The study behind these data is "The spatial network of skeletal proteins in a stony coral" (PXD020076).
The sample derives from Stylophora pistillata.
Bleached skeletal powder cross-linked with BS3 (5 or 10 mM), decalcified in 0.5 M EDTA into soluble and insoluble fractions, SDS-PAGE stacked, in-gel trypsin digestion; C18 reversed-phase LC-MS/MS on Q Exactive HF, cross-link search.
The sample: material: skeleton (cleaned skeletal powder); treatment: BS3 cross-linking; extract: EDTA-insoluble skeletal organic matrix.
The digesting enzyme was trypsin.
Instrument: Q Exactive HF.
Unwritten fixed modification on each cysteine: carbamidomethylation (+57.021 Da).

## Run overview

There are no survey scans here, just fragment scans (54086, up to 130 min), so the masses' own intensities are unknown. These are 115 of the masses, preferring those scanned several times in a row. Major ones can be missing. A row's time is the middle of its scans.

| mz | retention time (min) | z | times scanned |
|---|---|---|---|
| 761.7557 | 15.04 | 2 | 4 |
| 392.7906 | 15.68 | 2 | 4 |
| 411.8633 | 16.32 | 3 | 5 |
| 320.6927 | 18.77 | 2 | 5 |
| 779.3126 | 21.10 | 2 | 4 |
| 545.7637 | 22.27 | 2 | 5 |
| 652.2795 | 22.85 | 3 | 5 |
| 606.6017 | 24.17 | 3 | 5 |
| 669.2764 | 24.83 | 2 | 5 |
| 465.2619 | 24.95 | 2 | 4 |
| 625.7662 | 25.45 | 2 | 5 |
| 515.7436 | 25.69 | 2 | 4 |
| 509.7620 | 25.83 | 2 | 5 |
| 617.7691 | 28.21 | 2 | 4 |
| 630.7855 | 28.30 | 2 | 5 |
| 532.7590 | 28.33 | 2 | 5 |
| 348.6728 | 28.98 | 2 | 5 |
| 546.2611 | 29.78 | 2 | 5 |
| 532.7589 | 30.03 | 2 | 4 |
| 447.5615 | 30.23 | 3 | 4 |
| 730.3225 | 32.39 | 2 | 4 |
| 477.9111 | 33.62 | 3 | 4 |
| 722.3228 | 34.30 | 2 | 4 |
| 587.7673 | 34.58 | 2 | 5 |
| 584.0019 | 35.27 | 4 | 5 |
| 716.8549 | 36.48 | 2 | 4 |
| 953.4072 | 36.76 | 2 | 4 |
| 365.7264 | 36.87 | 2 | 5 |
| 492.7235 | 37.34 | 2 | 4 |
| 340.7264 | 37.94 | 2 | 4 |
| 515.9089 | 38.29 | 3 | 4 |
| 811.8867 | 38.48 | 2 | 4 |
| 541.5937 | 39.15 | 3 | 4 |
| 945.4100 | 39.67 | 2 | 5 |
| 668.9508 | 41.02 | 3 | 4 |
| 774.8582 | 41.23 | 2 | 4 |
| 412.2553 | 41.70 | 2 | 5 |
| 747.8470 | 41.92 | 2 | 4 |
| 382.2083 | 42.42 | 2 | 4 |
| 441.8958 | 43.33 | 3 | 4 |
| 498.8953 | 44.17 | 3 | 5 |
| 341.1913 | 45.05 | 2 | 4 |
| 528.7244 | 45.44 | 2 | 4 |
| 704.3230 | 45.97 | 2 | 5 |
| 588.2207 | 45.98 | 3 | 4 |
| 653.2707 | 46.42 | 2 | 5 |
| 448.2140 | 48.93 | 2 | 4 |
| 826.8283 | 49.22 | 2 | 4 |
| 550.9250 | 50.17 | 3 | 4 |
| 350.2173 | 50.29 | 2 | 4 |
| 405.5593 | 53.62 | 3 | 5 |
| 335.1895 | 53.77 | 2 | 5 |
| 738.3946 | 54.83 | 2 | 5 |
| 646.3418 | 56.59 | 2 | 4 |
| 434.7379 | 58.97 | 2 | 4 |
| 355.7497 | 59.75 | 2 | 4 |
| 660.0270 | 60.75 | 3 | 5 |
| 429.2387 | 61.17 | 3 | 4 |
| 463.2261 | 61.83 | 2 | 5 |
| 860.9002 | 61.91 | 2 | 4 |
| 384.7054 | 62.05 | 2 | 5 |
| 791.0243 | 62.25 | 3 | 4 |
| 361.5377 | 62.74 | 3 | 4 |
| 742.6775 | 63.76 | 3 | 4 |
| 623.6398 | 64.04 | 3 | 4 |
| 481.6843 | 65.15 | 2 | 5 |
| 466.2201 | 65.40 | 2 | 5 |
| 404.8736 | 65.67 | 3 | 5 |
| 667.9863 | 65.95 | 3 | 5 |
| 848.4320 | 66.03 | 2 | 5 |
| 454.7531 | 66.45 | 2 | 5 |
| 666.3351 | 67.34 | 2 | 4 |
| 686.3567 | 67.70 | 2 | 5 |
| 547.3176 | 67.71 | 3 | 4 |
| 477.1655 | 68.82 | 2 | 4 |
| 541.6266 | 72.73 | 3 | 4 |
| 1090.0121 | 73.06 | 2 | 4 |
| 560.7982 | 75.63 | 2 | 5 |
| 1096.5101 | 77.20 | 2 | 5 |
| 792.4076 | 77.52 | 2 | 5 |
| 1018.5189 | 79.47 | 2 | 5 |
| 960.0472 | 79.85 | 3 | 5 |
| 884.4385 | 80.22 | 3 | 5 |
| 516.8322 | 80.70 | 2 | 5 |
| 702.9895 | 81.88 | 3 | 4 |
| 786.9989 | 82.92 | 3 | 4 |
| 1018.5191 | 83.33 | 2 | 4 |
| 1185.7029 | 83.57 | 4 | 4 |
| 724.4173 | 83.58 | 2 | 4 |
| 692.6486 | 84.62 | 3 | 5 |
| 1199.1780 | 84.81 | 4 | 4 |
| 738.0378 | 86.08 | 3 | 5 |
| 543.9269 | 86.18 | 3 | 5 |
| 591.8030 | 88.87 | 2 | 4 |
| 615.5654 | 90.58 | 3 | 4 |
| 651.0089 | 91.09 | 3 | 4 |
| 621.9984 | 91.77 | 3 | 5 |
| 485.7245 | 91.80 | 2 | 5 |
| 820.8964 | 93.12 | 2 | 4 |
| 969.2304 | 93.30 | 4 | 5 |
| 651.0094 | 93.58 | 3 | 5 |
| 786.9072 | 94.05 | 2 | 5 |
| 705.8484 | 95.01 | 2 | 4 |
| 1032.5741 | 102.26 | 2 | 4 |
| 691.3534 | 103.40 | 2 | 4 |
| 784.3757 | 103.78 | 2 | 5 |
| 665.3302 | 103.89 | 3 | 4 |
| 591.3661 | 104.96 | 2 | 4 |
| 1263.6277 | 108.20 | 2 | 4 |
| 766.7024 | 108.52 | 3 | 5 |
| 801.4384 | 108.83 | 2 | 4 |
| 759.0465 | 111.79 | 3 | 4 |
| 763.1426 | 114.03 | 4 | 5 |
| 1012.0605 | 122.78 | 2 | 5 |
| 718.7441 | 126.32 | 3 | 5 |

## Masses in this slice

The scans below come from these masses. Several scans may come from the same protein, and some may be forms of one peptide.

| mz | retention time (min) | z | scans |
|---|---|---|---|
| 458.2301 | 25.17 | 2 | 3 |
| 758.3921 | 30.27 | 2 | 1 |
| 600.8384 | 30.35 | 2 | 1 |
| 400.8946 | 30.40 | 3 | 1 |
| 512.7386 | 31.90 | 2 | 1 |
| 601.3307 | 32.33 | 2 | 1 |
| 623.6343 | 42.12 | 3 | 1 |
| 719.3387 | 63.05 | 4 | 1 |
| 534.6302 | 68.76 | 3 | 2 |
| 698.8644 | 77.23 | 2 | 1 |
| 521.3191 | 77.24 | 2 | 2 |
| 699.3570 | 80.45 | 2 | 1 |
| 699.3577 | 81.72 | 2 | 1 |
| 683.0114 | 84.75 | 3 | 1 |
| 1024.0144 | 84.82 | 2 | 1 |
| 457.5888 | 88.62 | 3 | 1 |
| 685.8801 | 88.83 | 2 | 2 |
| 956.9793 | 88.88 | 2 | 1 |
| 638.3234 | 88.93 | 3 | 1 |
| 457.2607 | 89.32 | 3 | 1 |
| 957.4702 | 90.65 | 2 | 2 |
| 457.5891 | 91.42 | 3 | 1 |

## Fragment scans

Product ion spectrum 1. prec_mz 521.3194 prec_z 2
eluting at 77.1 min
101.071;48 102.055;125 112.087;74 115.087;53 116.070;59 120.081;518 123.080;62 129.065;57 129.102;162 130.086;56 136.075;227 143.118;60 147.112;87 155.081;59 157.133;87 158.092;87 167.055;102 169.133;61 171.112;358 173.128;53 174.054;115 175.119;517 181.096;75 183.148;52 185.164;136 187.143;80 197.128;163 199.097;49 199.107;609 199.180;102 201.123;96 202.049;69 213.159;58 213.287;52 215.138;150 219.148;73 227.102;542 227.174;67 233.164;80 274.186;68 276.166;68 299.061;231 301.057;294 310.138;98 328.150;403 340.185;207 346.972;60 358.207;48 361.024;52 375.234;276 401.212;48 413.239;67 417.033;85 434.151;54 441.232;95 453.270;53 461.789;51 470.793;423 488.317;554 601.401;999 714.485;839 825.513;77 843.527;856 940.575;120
Fragment annotation:
175.119,y1
274.186,y2
375.234,y3
488.317,y4
601.401,y5
714.485,y6
843.527,y7
940.575,y8
470.793,y8++
199.107,b2
328.150,b3
441.232,b4
158.092,y1-NH3
358.207,y3-NH3
825.513,y7-H2O
461.789,y8-H2O++
181.096,b2-H2O
310.138,b3-H2O
171.112,a2
413.239,a4
173.128,internal TV-CO
187.143,internal LT-CO
197.128,internal LT-H2O
199.180,internal II-CO
201.123,internal TV
215.138,internal LT
227.102,internal PE
227.174,internal II
340.185,internal PEI
453.270,internal PEII
102.055,imm(E)
112.087,imm(R-NH3)
Interpretation: TPEIILTVR (prob. 99%)

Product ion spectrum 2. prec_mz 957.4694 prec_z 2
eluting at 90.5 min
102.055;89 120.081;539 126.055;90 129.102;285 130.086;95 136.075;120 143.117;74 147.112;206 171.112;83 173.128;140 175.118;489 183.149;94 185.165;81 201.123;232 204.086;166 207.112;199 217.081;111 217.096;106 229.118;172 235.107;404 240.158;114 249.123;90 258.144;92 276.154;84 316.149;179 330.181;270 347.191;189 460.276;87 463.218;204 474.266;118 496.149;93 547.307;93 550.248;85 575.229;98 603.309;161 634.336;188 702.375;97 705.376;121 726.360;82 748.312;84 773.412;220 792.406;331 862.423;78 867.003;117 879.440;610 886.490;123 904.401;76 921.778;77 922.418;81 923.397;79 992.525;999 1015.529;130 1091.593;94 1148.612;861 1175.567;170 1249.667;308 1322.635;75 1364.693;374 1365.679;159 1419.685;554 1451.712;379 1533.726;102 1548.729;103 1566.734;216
Fragment annotation:
147.112,y1
276.154,y2
347.191,y3
460.276,y4
547.307,y5
634.336,y6
705.376,y7
792.406,y8
879.440,y9
992.525,y10
1091.593,y11
1148.612,y12
1249.667,y13
1364.693,y14
1451.712,y15
726.360,y15++
1566.734,y16
235.107,b2
463.218,b4
550.248,b5
922.418,b9
129.102,y1-H2O
130.086,y1-NH3
258.144,y2-H2O
862.423,y9-NH3
1548.729,y16-H2O
217.096,b2-H2O
330.181,b3-H2O
748.312,b7-H2O
904.401,b9-H2O
207.112,a2
173.128,internal SL-CO
201.123,internal SL
217.081,internal N[Deamidated]T
229.118,internal LD
316.149,internal SLD
102.055,imm(E)
120.081,imm(F)
Interpretation: FSLDSN[Deamidated]TGVLSSASSLAEK (prob. 99%)

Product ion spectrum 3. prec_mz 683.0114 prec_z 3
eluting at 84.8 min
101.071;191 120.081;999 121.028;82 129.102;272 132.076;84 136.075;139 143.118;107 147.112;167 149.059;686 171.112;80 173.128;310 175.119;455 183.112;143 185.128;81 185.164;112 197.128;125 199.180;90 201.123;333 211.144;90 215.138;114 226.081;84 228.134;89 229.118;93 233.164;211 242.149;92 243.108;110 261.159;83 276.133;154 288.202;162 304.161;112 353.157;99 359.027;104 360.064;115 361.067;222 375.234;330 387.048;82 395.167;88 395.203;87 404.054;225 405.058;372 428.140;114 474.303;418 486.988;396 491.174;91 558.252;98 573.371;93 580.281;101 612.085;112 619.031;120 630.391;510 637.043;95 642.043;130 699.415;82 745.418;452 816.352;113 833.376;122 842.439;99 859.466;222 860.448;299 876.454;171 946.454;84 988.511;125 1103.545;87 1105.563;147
Fragment annotation:
175.119,y1
288.202,y2
375.234,y3
474.303,y4
573.371,y5
630.391,y6
745.418,y7
859.466,y8
201.123,b2
558.252,b6
833.376,b8
946.454,b9
842.439,y8-NH3
183.112,b2-H2O
816.352,b8-NH3
173.128,a2
228.134,internal IN
242.149,internal QI
243.108,internal NQ
276.133,internal FQ
101.071,imm(Q)
120.081,imm(F)
Interpretation: LSGDNAFQINQNN[Deamidated]GVVSLR (prob. 99%)

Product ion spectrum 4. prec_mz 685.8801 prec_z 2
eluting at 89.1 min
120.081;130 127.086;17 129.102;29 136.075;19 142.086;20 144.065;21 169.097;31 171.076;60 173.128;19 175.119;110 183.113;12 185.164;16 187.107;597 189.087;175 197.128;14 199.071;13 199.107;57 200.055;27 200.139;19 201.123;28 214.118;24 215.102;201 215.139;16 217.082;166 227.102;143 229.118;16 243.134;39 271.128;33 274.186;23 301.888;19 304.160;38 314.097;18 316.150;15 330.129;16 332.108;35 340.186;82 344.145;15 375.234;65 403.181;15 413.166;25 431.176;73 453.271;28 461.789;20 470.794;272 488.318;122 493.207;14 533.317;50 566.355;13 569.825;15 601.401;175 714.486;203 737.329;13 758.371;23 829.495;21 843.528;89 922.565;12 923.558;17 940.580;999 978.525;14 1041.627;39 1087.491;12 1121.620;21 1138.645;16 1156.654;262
Against scan 1, the neutral mass is about 329.12 Da heavier. Recurring here: that scan's y2, y3, y4, y5, y6, y7, y8 and y8++.
Fragment annotation:
175.119,y1
274.186,y2
375.234,y3
488.318,y4
601.401,y5
714.486,y6
843.528,y7
940.580,y8
470.794,y8++
1041.627,y9
1156.654,y10
215.102,b2
330.129,b3
431.176,b4
922.565,y8-H2O
923.558,y8-NH3
461.789,y8-H2O++
1138.645,y10-H2O
569.825,y10-H2O++
413.166,b4-H2O
187.107,a2
403.181,a4
173.128,internal TV-CO
183.113,internal TV-H2O
189.087,internal N[Deamidated]T-CO
197.128,internal LT-H2O
199.071,internal N[Deamidated]T-H2O
199.107,internal TP
201.123,internal TV
215.139,internal LT
217.082,internal N[Deamidated]T
227.102,internal PE
243.134,internal EI
316.150,internal VN[Deamidated]T
340.186,internal PEI
453.271,internal PEII
566.355,internal PEIIL
Interpretation: DVN[Deamidated]TPEIILTVR (prob. 99%)

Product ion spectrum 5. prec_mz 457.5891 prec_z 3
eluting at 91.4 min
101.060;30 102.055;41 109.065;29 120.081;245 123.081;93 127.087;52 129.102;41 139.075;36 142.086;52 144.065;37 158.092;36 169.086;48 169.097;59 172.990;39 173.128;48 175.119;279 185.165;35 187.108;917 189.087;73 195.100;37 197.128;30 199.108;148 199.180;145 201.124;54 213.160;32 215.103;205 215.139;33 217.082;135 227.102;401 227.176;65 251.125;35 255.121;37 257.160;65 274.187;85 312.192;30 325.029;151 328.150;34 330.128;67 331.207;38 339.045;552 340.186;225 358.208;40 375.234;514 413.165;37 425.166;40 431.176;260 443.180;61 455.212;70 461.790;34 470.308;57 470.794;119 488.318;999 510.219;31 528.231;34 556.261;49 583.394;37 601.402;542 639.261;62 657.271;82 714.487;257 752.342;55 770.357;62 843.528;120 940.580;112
Same neutral mass as scan 4, in a different charge state, but 2 min later. Shared peaks include scan 4's y2, y3, y4, y5, y6, y7, y8 and y8++.
Fragment annotation:
175.119,y1
274.187,y2
375.234,y3
488.318,y4
601.402,y5
714.487,y6
843.528,y7
940.580,y8
470.794,y8++
215.103,b2
330.128,b3
431.176,b4
528.231,b5
657.271,b6
770.357,b7
158.092,y1-NH3
257.160,y2-NH3
358.208,y3-NH3
470.308,y4-H2O
583.394,y5-H2O
461.790,y8-H2O++
413.165,b4-H2O
510.219,b5-H2O
639.261,b6-H2O
752.342,b7-H2O
187.108,a2
173.128,internal TV-CO
189.087,internal N[Deamidated]T-CO
197.128,internal LT-H2O
199.108,internal TP
199.180,internal II-CO
201.124,internal TV
215.139,internal LT
217.082,internal N[Deamidated]T
227.102,internal PE
227.176,internal II
328.150,internal TPE
340.186,internal PEI
443.180,internal N[Deamidated]TPE
102.055,imm(E)
Interpretation: DVN[Deamidated]TPEIILTVR (prob. 99%)

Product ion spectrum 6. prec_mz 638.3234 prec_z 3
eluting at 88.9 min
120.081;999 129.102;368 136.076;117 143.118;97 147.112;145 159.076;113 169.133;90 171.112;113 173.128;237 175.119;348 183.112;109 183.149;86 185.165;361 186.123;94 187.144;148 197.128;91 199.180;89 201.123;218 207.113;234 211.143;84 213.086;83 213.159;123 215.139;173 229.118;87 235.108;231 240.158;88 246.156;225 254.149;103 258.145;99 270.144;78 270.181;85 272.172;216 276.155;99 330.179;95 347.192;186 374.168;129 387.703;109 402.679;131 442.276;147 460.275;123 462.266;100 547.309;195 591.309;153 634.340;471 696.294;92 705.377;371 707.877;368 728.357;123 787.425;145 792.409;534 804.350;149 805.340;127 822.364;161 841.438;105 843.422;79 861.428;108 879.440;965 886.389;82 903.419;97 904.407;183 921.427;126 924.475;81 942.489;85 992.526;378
Against scan 2, the neutral mass is about 0.98 Da lighter. Recurring here: scan 2's y3, y4, y5, y6, y7, y8, y9 and y10. Shifted by that mass: scan 2's b9 to 921.427.
Fragment annotation:
147.112,y1
276.155,y2
347.192,y3
460.275,y4
547.309,y5
634.340,y6
705.377,y7
792.409,y8
879.440,y9
992.526,y10
235.108,b2
822.364,b8
921.427,b9
129.102,y1-H2O
258.145,y2-H2O
387.703,y8-H2O++
861.428,y9-H2O
330.179,b3-H2O
804.350,b8-H2O
805.340,b8-NH3
903.419,b9-H2O
904.407,b9-NH3
207.113,a2
159.076,internal TG
173.128,internal SL-CO
183.112,internal SL-H2O
185.165,internal VL-CO
201.123,internal SL
213.159,internal VL
229.118,internal LD
270.181,internal GVL
120.081,imm(F)
Interpretation: FSLDSNTGVLSSASSLAEK (prob. 99%)

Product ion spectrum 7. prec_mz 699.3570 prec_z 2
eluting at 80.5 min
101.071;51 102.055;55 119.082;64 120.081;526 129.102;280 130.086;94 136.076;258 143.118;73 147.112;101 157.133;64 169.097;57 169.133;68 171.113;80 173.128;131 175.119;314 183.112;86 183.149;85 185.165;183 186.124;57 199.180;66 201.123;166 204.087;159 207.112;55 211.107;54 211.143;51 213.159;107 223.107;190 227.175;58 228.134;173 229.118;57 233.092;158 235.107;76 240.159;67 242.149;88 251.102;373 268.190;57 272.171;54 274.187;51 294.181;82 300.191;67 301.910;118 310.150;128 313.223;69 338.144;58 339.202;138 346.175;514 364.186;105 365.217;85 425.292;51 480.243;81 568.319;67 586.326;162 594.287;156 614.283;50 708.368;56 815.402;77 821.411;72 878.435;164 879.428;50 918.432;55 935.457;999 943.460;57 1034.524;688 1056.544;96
Fragment annotation:
147.112,y1
294.181,y2
365.217,y3
480.243,y4
594.287,y5
821.411,y7
878.435,y8
935.457,y9
1034.524,y10
251.102,b2
364.186,b3
129.102,y1-H2O
130.086,y1-NH3
918.432,y9-NH3
233.092,b2-H2O
346.175,b3-H2O
223.107,a2
173.128,internal SI-CO
183.112,internal SI-H2O
185.165,internal IV-CO
201.123,internal SI
213.159,internal IV
228.134,internal NI
300.191,internal SIV
120.081,imm(F)
136.076,imm(Y)
Interpretation: YSIVGGNINN[Deamidated]AFK (prob. 90%); or YSIVGGN[Deamidated]INNAFK (prob. 5%)
The fragments leave the site open.

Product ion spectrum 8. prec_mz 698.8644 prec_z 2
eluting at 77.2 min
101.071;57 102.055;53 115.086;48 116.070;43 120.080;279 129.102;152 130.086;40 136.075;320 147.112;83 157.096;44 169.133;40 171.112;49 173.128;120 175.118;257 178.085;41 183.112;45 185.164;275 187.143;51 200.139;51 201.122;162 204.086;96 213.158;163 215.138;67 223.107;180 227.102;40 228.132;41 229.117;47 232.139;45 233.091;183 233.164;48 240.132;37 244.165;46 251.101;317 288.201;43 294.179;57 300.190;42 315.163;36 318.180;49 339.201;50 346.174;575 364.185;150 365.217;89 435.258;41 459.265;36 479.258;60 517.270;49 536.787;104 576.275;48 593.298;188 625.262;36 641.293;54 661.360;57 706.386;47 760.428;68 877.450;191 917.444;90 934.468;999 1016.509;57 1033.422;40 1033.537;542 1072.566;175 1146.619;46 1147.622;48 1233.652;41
Against scan 7, the neutral mass is about 0.99 Da lighter. The peaks in common include scan 7's b2, b3, y1, y2 and y3. Moved by the same mass: that scan's y4 to 479.258, y5 to 593.298, y8 to 877.450, y9 to 934.468, y10 to 1033.537.
Fragment annotation:
147.112,y1
294.179,y2
365.217,y3
479.258,y4
593.298,y5
706.386,y6
877.450,y8
934.468,y9
1033.537,y10
517.270,y10++
1146.619,y11
1233.652,y12
251.101,b2
364.185,b3
129.102,y1-H2O
130.086,y1-NH3
576.275,y5-NH3
917.444,y9-NH3
1016.509,y10-NH3
233.091,b2-H2O
346.174,b3-H2O
223.107,a2
157.096,internal VG
173.128,internal SI-CO
183.112,internal SI-H2O
185.164,internal IV-CO
200.139,internal NI-CO
201.122,internal SI
213.158,internal IV
228.132,internal NI
300.190,internal SIV
120.080,imm(F)
136.075,imm(Y)
1147.622,y11 13C
Interpretation: YSIVGGNINNAFK (prob. 99%)

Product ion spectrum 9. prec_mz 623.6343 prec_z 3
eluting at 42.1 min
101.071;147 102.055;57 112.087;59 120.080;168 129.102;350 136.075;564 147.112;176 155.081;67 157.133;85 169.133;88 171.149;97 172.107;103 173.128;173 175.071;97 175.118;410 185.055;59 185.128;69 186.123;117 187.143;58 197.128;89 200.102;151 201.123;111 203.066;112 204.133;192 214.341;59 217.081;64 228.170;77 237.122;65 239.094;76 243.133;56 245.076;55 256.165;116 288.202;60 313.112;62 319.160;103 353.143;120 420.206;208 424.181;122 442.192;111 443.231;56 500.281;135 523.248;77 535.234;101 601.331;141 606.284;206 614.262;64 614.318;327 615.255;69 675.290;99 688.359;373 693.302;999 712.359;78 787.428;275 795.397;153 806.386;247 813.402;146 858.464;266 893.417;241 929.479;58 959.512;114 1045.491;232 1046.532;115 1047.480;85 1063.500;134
Fragment annotation:
147.112,y1
204.133,y2
319.160,y3
420.206,y4
535.234,y5
693.302,y7
806.386,y8
893.417,y9
203.066,b2
712.359,b7
813.402,b8
1063.500,b10
129.102,y1-H2O
186.123,y2-H2O
675.290,y7-H2O
185.055,b2-H2O
313.112,b3-H2O
795.397,b8-H2O
1045.491,b10-H2O
523.248,b10-H2O++
175.071,a2
157.133,internal IA-CO
169.133,internal PV-CO
173.128,internal VT-CO
185.128,internal IA
197.128,internal PV
201.123,internal VT
217.081,internal DT
101.071,imm(Q)
136.075,imm(Y)
Interpretation: DSQGKPVTYSIASDTDGK (prob. 99%)

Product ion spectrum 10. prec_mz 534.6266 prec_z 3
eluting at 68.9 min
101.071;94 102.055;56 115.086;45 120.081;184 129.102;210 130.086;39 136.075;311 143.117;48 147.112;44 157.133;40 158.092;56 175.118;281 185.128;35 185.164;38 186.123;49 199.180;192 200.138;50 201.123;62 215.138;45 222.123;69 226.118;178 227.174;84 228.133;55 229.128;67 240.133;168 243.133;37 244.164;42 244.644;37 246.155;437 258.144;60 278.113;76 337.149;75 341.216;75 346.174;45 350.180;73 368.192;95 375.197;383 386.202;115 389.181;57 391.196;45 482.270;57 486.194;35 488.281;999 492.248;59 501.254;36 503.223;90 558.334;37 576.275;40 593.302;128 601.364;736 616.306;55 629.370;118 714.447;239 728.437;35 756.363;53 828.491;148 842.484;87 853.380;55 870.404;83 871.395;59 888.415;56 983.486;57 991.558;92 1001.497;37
Fragment annotation:
175.118,y1
246.155,y2
375.197,y3
488.281,y4
244.644,y4++
601.364,y5
714.447,y6
828.491,y7
991.558,y8
258.144,b2
386.202,b3
888.415,b7
1001.497,b8
501.254,b8++
158.092,y1-NH3
229.128,y2-NH3
240.133,b2-H2O
368.192,b3-H2O
593.302,b5-H2O
756.363,b6-H2O
870.404,b7-H2O
871.395,b7-NH3
983.486,b8-H2O
492.248,b8-H2O++
102.055,a1
199.180,internal LL-CO
200.138,internal NL-CO
215.138,internal IE-CO
226.118,internal QP
227.174,internal LL
228.133,internal NL
243.133,internal IE
278.113,internal YN
341.216,internal NLL
389.181,internal PQY
391.196,internal YNL
482.270,internal KQPQ
503.223,internal PQYN
616.306,internal PQYNL
101.071,imm(Q)
136.075,imm(Y)
Interpretation: EKQPQYNLLIEAR (prob. 99%)

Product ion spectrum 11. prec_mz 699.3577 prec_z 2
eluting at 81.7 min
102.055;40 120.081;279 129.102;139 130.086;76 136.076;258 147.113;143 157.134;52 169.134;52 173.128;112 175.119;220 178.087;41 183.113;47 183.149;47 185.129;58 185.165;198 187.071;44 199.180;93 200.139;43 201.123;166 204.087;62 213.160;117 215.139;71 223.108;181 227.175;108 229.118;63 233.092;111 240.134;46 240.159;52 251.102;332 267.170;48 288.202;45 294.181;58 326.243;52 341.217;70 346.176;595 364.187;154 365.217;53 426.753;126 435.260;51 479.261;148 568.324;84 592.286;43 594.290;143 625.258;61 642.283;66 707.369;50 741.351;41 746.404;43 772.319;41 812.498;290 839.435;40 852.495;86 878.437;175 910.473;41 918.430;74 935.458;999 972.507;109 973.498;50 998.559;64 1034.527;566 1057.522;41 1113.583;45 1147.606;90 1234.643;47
Same precursor as scan 7. A modification may sit on another residue here, which would move the fragments between the two sites. Recurring here: that scan's b3, y1, y2, y3, y5, y8, y9 and y10.
Fragment annotation:
147.113,y1
294.181,y2
365.217,y3
479.261,y4
594.290,y5
707.369,y6
878.437,y8
935.458,y9
1034.527,y10
1147.606,y11
1234.643,y12
251.102,b2
364.187,b3
129.102,y1-H2O
130.086,y1-NH3
918.430,y9-NH3
233.092,b2-H2O
346.176,b3-H2O
223.108,a2
173.128,internal SI-CO
183.113,internal SI-H2O
185.165,internal IV-CO
201.123,internal SI
213.160,internal IV
229.118,internal IN[Deamidated]
120.081,imm(F)
136.076,imm(Y)
Interpretation: YSIVGGNIN[Deamidated]NAFK (prob. 85%); or YSIVGGN[Deamidated]INNAFK (prob. 10%)
The fragments leave the site open.

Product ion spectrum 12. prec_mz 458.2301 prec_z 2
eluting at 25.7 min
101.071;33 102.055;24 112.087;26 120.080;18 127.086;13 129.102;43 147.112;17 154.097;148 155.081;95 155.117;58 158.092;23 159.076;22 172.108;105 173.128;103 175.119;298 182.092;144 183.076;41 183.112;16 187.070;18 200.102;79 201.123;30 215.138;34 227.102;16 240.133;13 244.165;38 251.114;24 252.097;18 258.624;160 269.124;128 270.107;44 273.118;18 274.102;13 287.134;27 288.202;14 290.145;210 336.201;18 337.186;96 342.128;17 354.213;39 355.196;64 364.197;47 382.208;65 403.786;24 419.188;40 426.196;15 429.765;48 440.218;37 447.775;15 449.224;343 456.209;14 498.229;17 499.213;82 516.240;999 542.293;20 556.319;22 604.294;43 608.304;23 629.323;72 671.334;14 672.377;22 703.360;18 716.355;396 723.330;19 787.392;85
Fragment annotation:
175.119,y1
290.145,y2
419.188,y3
516.240,y4
258.624,y4++
629.323,y5
716.355,y6
787.392,y7
200.102,b2
287.134,b3
158.092,y1-NH3
273.118,y2-NH3
498.229,y4-H2O
499.213,y4-NH3
182.092,b2-H2O
183.076,b2-NH3
269.124,b3-H2O
270.107,b3-NH3
382.208,b4-H2O
608.304,b6-H2O
723.330,b7-H2O
101.071,a1
172.108,a2
449.224,parent-H2O++
159.076,internal AS
173.128,internal SI-CO
183.112,internal SI-H2O
201.123,internal SI
227.102,internal PE
342.128,internal PEN[Deamidated]
102.055,imm(E)
112.087,imm(R-NH3)
Interpretation: QASIPEN[Deamidated]R (prob. 99%)

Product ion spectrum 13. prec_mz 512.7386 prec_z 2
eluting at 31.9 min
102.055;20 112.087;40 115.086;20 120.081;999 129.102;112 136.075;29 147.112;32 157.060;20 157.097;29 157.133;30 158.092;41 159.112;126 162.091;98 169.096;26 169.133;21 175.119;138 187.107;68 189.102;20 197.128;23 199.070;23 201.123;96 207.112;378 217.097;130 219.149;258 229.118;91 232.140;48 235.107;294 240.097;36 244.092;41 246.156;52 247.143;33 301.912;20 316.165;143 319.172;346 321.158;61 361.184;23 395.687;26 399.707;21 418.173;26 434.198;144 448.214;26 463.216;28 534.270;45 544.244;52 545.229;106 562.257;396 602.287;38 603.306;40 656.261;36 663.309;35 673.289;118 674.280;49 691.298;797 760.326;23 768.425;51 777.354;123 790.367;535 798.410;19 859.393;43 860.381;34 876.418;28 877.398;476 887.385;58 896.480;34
Fragment annotation:
175.119,y1
232.140,y2
319.172,y3
434.198,y4
562.257,y5
691.298,y6
790.367,y7
395.687,y7++
877.398,y8
235.107,b2
463.216,b4
158.092,y1-NH3
544.244,y5-H2O
545.229,y5-NH3
673.289,y6-H2O
859.393,y8-H2O
217.097,b2-H2O
316.165,b3-H2O
207.112,a2
159.112,internal SV-CO
169.096,internal SV-H2O
187.107,internal SV
201.123,internal VE-CO
229.118,internal VE
244.092,internal QD
102.055,imm(E)
112.087,imm(R-NH3)
120.081,imm(F)
Interpretation: FSVEQDSGR (prob. 99%)

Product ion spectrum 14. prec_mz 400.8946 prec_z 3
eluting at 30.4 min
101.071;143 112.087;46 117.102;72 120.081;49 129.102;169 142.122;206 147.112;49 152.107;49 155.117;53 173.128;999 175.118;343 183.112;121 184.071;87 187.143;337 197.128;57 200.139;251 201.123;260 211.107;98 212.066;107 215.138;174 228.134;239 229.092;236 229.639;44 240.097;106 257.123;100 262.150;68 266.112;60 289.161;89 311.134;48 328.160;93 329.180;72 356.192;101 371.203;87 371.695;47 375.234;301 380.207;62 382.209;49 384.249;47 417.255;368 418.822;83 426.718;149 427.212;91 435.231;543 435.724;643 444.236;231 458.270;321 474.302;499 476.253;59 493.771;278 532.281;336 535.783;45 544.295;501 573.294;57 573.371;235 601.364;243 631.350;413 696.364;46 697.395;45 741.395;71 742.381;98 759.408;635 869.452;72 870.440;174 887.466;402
Fragment annotation:
175.118,y1
289.161,y2
417.255,y3
532.281,y4
631.350,y5
759.408,y6
380.207,y6++
887.466,y7
444.236,y7++
493.771,y8++
544.295,y9++
215.138,b2
741.395,y6-H2O
742.381,y6-NH3
371.203,y6-H2O++
371.695,y6-NH3++
869.452,y7-H2O
870.440,y7-NH3
435.231,y7-H2O++
435.724,y7-NH3++
535.783,y9-NH3++
197.128,b2-H2O
187.143,a2
173.128,internal TV-CO
183.112,internal TV-H2O
200.139,internal VQ-CO
201.123,internal TV
228.134,internal VQ
257.123,internal QQ
329.180,internal TVQ
356.192,internal VQQ
101.071,imm(Q)
112.087,imm(R-NH3)
Interpretation: ITVQQVDKNR (prob. 99%)

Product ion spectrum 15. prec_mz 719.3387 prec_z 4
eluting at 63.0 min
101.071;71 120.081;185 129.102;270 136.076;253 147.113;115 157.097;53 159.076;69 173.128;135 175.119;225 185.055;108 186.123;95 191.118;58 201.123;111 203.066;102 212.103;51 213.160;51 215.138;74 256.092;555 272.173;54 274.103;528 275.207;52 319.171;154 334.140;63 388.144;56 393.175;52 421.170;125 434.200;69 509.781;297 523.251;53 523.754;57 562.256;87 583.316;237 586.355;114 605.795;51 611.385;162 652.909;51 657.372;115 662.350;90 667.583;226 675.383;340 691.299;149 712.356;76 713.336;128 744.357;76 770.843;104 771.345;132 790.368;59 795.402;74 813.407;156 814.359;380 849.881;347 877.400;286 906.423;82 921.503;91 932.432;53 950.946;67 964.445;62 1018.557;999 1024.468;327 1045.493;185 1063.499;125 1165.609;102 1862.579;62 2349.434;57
Compared with scan 9, this peptide measures about 1005.44 Da heavier. The peaks in common include scan 9's b2, b7, b8 and b10.
Fragment annotation:
175.119,y1
319.171,y3
434.200,y4
562.256,y5
691.299,y6
790.368,y7
877.400,y8
1024.468,y9
713.336,y13++
770.843,y14++
814.359,y15++
849.881,y16++
906.423,y17++
203.066,b2
388.144,b4
712.356,b7
813.407,b8
1063.499,b10
185.055,b2-H2O
795.402,b8-H2O
1045.493,b10-H2O
523.251,b10-H2O++
256.092,internal ASD-H2O
274.103,internal ASD
101.071,imm(Q)
120.081,imm(F)
136.076,imm(Y)
523.754,b10-H2O++ 13C
771.345,y14++ 13C
Interpretation: DSQGKPVTYSIASDTDGKFSVEQDSGR (prob. 99%)

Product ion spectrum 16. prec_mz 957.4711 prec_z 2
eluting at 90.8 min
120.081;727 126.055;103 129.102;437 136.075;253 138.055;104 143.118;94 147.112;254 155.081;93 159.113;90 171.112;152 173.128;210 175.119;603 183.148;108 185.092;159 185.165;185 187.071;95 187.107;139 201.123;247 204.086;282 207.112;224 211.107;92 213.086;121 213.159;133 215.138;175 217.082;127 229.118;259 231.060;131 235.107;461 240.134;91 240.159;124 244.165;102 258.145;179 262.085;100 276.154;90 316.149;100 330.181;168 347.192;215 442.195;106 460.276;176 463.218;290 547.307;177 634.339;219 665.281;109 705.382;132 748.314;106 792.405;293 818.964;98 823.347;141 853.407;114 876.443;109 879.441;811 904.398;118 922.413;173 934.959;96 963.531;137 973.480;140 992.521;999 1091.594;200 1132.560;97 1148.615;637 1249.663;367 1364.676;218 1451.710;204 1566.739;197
The same precursor as scan 2 and at about the same time. Recurring here: that scan's y9, y10, y11, y12, y13, y14, y15 and y16.
Fragment annotation:
147.112,y1
276.154,y2
347.192,y3
460.276,y4
547.307,y5
634.339,y6
705.382,y7
792.405,y8
879.441,y9
992.521,y10
1091.594,y11
1148.615,y12
1249.663,y13
1364.676,y14
1451.710,y15
1566.739,y16
235.107,b2
463.218,b4
665.281,b6
823.347,b8
922.413,b9
129.102,y1-H2O
258.145,y2-H2O
330.181,b3-H2O
748.314,b7-H2O
904.398,b9-H2O
207.112,a2
173.128,internal SL-CO
185.165,internal VL-CO
201.123,internal SL
213.159,internal VL
217.082,internal N[Deamidated]T
229.118,internal LD
316.149,internal SLD
120.081,imm(F)
Interpretation: FSLDSN[Deamidated]TGVLSSASSLAEK (prob. 99%)

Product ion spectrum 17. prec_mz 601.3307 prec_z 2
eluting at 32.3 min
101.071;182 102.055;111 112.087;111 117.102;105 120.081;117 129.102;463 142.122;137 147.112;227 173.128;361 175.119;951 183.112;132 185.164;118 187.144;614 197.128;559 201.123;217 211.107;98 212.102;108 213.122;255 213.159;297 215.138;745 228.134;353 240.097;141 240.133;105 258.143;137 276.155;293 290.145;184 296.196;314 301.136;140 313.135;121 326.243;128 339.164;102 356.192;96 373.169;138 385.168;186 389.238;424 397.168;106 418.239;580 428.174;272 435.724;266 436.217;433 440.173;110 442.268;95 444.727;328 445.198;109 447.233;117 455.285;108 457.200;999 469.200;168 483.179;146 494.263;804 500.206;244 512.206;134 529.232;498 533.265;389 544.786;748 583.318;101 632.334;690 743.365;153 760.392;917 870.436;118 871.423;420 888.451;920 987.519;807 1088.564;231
Against scan 14, the neutral mass is about 0.98 Da heavier. Recurring here: that scan's b2 and y1. Shifted by that mass: scan 14's y2 to 290.145, y3 to 418.239, y4 to 533.265, y5 to 632.334, y6 to 760.392.
Fragment annotation:
175.119,y1
290.145,y2
418.239,y3
533.265,y4
632.334,y5
760.392,y6
888.451,y7
444.727,y7++
987.519,y8
494.263,y8++
1088.564,y9
544.786,y9++
215.138,b2
442.268,b4
743.365,y6-NH3
870.436,y7-H2O
871.423,y7-NH3
435.724,y7-H2O++
436.217,y7-NH3++
197.128,b2-H2O
296.196,b3-H2O
187.144,a2
173.128,internal TV-CO
183.112,internal TV-H2O
201.123,internal TV
228.134,internal VQ
356.192,internal VQQ
101.071,imm(Q)
112.087,imm(R-NH3)
Interpretation: ITVQQVDKN[Deamidated]R (prob. 99%)

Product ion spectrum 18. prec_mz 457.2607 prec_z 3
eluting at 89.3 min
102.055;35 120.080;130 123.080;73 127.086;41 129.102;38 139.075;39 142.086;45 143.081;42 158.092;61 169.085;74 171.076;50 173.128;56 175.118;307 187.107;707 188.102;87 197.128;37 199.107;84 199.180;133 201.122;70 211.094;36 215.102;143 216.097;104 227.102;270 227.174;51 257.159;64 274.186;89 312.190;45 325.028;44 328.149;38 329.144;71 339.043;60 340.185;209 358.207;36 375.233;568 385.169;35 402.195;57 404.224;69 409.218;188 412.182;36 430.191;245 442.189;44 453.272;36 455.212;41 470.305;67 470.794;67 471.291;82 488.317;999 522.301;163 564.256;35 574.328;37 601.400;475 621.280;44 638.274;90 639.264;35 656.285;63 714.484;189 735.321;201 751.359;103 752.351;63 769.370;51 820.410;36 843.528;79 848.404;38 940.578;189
Against scan 5, the neutral mass is about 0.99 Da lighter. Shared peaks include that scan's y2, y3, y4, y5, y6, y7, y8 and y8++. Moved by the same mass: that scan's b3 to 329.144, b4 to 430.191, b6 to 656.285, b7 to 769.370.
Fragment annotation:
175.118,y1
274.186,y2
375.233,y3
488.317,y4
601.400,y5
714.484,y6
843.528,y7
940.578,y8
470.794,y8++
215.102,b2
329.144,b3
430.191,b4
656.285,b6
769.370,b7
158.092,y1-NH3
257.159,y2-NH3
358.207,y3-NH3
470.305,y4-H2O
471.291,y4-NH3
412.182,b4-H2O
638.274,b6-H2O
639.264,b6-NH3
751.359,b7-H2O
187.107,a2
402.195,a4
173.128,internal TV-CO
188.102,internal NT-CO
199.107,internal TP
199.180,internal II-CO
201.122,internal TV
216.097,internal NT
227.102,internal PE
227.174,internal II
328.149,internal TPE
340.185,internal PEI
442.189,internal NTPE
453.272,internal PEII
102.055,imm(E)
Interpretation: DVNTPEIILTVR (prob. 99%)

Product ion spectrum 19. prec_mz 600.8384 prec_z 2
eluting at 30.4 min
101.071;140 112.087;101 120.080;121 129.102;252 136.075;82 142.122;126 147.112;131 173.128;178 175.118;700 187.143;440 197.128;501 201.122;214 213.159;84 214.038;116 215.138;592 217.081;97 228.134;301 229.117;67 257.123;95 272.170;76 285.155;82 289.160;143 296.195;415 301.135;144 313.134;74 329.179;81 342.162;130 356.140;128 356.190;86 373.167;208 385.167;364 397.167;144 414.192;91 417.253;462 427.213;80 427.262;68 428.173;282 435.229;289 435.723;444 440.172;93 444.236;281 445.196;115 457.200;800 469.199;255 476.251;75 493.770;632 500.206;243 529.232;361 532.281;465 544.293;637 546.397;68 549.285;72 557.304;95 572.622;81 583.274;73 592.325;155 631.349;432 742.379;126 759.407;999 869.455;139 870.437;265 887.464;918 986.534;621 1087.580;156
The same neutral mass as scan 14, in a different charge state and at about the same time. Shared peaks include that scan's y3, y4, y5, y6, y7, y7++, y8++ and y9++.
Fragment annotation:
175.118,y1
289.160,y2
417.253,y3
532.281,y4
631.349,y5
759.407,y6
887.464,y7
444.236,y7++
986.534,y8
493.770,y8++
1087.580,y9
544.293,y9++
215.138,b2
742.379,y6-NH3
869.455,y7-H2O
870.437,y7-NH3
435.229,y7-H2O++
435.723,y7-NH3++
197.128,b2-H2O
296.195,b3-H2O
187.143,a2
592.325,parent-NH3++
173.128,internal TV-CO
201.122,internal TV
228.134,internal VQ
257.123,internal QQ
329.179,internal TVQ
356.190,internal VQQ
101.071,imm(Q)
112.087,imm(R-NH3)
Interpretation: ITVQQVDKNR (prob. 99%)

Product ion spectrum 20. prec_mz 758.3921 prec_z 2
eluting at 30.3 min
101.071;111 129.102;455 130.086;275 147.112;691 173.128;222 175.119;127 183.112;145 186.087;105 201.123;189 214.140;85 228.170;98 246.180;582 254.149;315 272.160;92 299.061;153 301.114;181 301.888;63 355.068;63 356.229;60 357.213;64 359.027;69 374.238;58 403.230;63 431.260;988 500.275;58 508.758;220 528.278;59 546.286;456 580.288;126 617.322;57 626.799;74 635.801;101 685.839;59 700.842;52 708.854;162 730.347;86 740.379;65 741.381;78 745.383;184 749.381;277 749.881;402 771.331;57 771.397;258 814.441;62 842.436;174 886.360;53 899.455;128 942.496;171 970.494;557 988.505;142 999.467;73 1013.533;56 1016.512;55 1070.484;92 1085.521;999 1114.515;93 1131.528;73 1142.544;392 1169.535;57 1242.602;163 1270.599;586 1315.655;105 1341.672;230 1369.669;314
Fragment annotation:
147.112,y1
246.180,y2
374.238,y3
431.260,y4
546.286,y5
617.322,y6
745.383,y8
1016.512,y10
508.758,y10++
1131.528,y11
1315.655,y13
708.854,y14++
201.123,b2
272.160,b3
500.275,b5
771.397,b7
842.436,b8
899.455,b9
970.494,b10
1085.521,b11
1142.544,b12
1270.599,b13
635.801,b13++
1369.669,b14
129.102,y1-H2O
130.086,y1-NH3
228.170,y2-H2O
356.229,y3-H2O
357.213,y3-NH3
1114.515,y11-NH3
183.112,b2-H2O
254.149,b3-H2O
626.799,b13-H2O++
173.128,a2
814.441,a8
942.496,a10
1242.602,a13
1341.672,a14
749.381,parent-H2O++
749.881,parent-NH3++
186.087,internal GQ
301.114,internal N[Deamidated]GQ
101.071,imm(Q)
Interpretation: VTAIDRDAGAN[Deamidated]GQVK (prob. 99%)

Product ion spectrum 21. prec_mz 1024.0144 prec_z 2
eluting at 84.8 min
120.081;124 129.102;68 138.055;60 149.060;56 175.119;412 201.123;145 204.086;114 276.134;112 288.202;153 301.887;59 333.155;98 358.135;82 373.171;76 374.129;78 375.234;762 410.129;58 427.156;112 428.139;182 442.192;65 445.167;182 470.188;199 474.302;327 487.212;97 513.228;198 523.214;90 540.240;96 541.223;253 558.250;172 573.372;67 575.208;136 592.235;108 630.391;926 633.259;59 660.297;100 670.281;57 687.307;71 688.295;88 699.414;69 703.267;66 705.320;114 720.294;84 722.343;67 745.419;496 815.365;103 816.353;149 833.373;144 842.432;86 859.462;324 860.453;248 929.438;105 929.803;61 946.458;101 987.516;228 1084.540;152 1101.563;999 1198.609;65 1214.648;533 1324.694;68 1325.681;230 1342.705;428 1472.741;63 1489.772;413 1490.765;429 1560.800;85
Same neutral mass as scan 3, in a different charge state and at about the same time. Recurring here: that scan's y1, y2, y3, y4, y5, y6, y7 and y8.
Fragment annotation:
175.119,y1
288.202,y2
375.234,y3
474.302,y4
573.372,y5
630.391,y6
745.419,y7
859.462,y8
987.516,y9
1101.563,y10
1214.648,y11
1342.705,y12
1489.772,y13
1560.800,y14
201.123,b2
373.171,b4
487.212,b5
558.250,b6
705.320,b7
833.373,b8
946.458,b9
842.432,y8-NH3
1084.540,y10-NH3
1324.694,y12-H2O
1325.681,y12-NH3
1472.741,y13-NH3
470.188,b5-NH3
540.240,b6-H2O
541.223,b6-NH3
687.307,b7-H2O
688.295,b7-NH3
815.365,b8-H2O
816.353,b8-NH3
929.438,b9-NH3
276.134,internal FQ
333.155,internal NAF
358.135,internal QNN[Deamidated]
374.129,internal SGDN
120.081,imm(F)
1490.765,y13 13C
Interpretation: LSGDNAFQINQNN[Deamidated]GVVSLR (prob. 99%)

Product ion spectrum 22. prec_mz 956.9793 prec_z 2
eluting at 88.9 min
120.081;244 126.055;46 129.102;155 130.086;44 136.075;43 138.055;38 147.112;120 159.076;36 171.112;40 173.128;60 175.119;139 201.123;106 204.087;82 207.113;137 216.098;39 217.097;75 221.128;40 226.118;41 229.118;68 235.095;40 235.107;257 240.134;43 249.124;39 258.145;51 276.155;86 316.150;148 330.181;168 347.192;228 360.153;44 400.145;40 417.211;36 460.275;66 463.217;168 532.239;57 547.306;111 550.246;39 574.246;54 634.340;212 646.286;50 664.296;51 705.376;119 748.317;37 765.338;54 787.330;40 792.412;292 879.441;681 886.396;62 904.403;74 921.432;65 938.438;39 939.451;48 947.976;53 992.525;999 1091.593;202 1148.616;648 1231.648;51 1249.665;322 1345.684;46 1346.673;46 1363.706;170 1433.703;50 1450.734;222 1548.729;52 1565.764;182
The same neutral mass as scan 6, at another charge and at about the same time. Recurring here: that scan's y3, y4, y5, y6, y7, y8, y9 and y10.
Fragment annotation:
147.112,y1
276.155,y2
347.192,y3
460.275,y4
547.306,y5
634.340,y6
705.376,y7
792.412,y8
879.441,y9
992.525,y10
1091.593,y11
1148.616,y12
1249.665,y13
1363.706,y14
1450.734,y15
1565.764,y16
235.107,b2
463.217,b4
550.246,b5
664.296,b6
765.338,b7
921.432,b9
129.102,y1-H2O
130.086,y1-NH3
258.145,y2-H2O
1231.648,y13-H2O
1345.684,y14-H2O
1346.673,y14-NH3
1433.703,y15-NH3
217.097,b2-H2O
330.181,b3-H2O
532.239,b5-H2O
646.286,b6-H2O
748.317,b7-NH3
904.403,b9-NH3
207.113,a2
947.976,parent-H2O++
159.076,internal TG
173.128,internal SL-CO
201.123,internal SL
216.098,internal NT
229.118,internal LD
316.150,internal SLD
360.153,internal SNTG
120.081,imm(F)
Interpretation: FSLDSNTGVLSSASSLAEK (prob. 99%)

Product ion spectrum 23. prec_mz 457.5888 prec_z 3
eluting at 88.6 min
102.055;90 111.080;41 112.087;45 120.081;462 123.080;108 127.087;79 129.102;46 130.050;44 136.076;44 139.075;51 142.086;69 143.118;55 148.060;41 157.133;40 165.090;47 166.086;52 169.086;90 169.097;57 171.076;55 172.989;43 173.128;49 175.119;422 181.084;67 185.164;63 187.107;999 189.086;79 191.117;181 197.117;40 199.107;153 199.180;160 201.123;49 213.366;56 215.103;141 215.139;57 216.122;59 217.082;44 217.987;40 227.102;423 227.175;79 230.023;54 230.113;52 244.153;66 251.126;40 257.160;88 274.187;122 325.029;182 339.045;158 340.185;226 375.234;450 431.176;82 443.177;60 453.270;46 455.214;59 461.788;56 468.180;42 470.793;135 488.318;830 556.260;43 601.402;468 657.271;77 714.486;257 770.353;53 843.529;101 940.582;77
The same precursor as scan 5, but 3 min earlier. Recurring here: that scan's y2, y3, y4, y5, y6, y7, y8 and y8++.
Fragment annotation:
175.119,y1
274.187,y2
375.234,y3
488.318,y4
601.402,y5
714.486,y6
843.529,y7
940.582,y8
470.793,y8++
215.103,b2
431.176,b4
657.271,b6
770.353,b7
257.160,y2-NH3
461.788,y8-H2O++
187.107,a2
173.128,internal TV-CO
189.086,internal N[Deamidated]T-CO
199.107,internal TP
199.180,internal II-CO
201.123,internal TV
215.139,internal LT
217.082,internal N[Deamidated]T
227.102,internal PE
227.175,internal II
340.185,internal PEI
443.177,internal N[Deamidated]TPE
453.270,internal PEII
102.055,imm(E)
112.087,imm(R-NH3)
Interpretation: DVN[Deamidated]TPEIILTVR (prob. 95%)

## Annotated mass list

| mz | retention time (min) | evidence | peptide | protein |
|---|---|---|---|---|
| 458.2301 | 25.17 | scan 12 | QASIPEN[Deamidated]R | FAT4 |
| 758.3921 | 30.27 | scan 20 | VTAIDRDAGAN[Deamidated]GQVK | FAT4 |
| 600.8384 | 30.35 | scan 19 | ITVQQVDKNR | FAT4 |
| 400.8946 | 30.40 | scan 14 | ITVQQVDKNR | FAT4 |
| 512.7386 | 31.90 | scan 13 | FSVEQDSGR | FAT4 |
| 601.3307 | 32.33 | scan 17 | ITVQQVDKN[Deamidated]R | FAT4 |
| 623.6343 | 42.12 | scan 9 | DSQGKPVTYSIASDTDGK | FAT4 |
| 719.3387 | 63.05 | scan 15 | DSQGKPVTYSIASDTDGKFSVEQDSGR | FAT4 |
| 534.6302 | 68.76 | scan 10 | EKQPQYNLLIEAR | FAT4 |
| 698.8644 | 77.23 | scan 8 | YSIVGGNINNAFK | FAT4 |
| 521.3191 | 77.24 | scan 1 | TPEIILTVR | FAT4 |
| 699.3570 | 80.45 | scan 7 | YSIVGGNINN[Deamidated]AFK (site uncertain) | FAT4 |
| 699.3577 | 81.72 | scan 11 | YSIVGGNIN[Deamidated]NAFK (site uncertain) | FAT4 |
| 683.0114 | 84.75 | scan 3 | LSGDNAFQINQNN[Deamidated]GVVSLR | FAT4 |
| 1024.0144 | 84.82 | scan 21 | LSGDNAFQINQNN[Deamidated]GVVSLR | FAT4 |
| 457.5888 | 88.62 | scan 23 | DVN[Deamidated]TPEIILTVR | FAT4 |
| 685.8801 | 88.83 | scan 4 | DVN[Deamidated]TPEIILTVR | FAT4 |
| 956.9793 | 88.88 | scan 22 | FSLDSNTGVLSSASSLAEK | FAT4 |
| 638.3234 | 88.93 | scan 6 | FSLDSNTGVLSSASSLAEK | FAT4 |
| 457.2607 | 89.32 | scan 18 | DVNTPEIILTVR | FAT4 |
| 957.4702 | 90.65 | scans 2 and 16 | FSLDSN[Deamidated]TGVLSSASSLAEK | FAT4 |
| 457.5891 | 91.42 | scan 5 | DVN[Deamidated]TPEIILTVR | FAT4 |

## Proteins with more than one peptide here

- Scans 1, 2, 3, 4, 5, 6, 7, 8, 9, 10, 11, 12, 13, 14, 15, 16, 17, 18, 19, 20, 21, 22 and 23: 12 peptides of Protocadherin Fat 4 (FAT4, A0A2B4T2G2). These scans cover residues 205-216, 396-414, 447-456, 470-477, 533-545, 696-722, 941-959, 1028-1040 and 1119-1133 of its 4500 residues.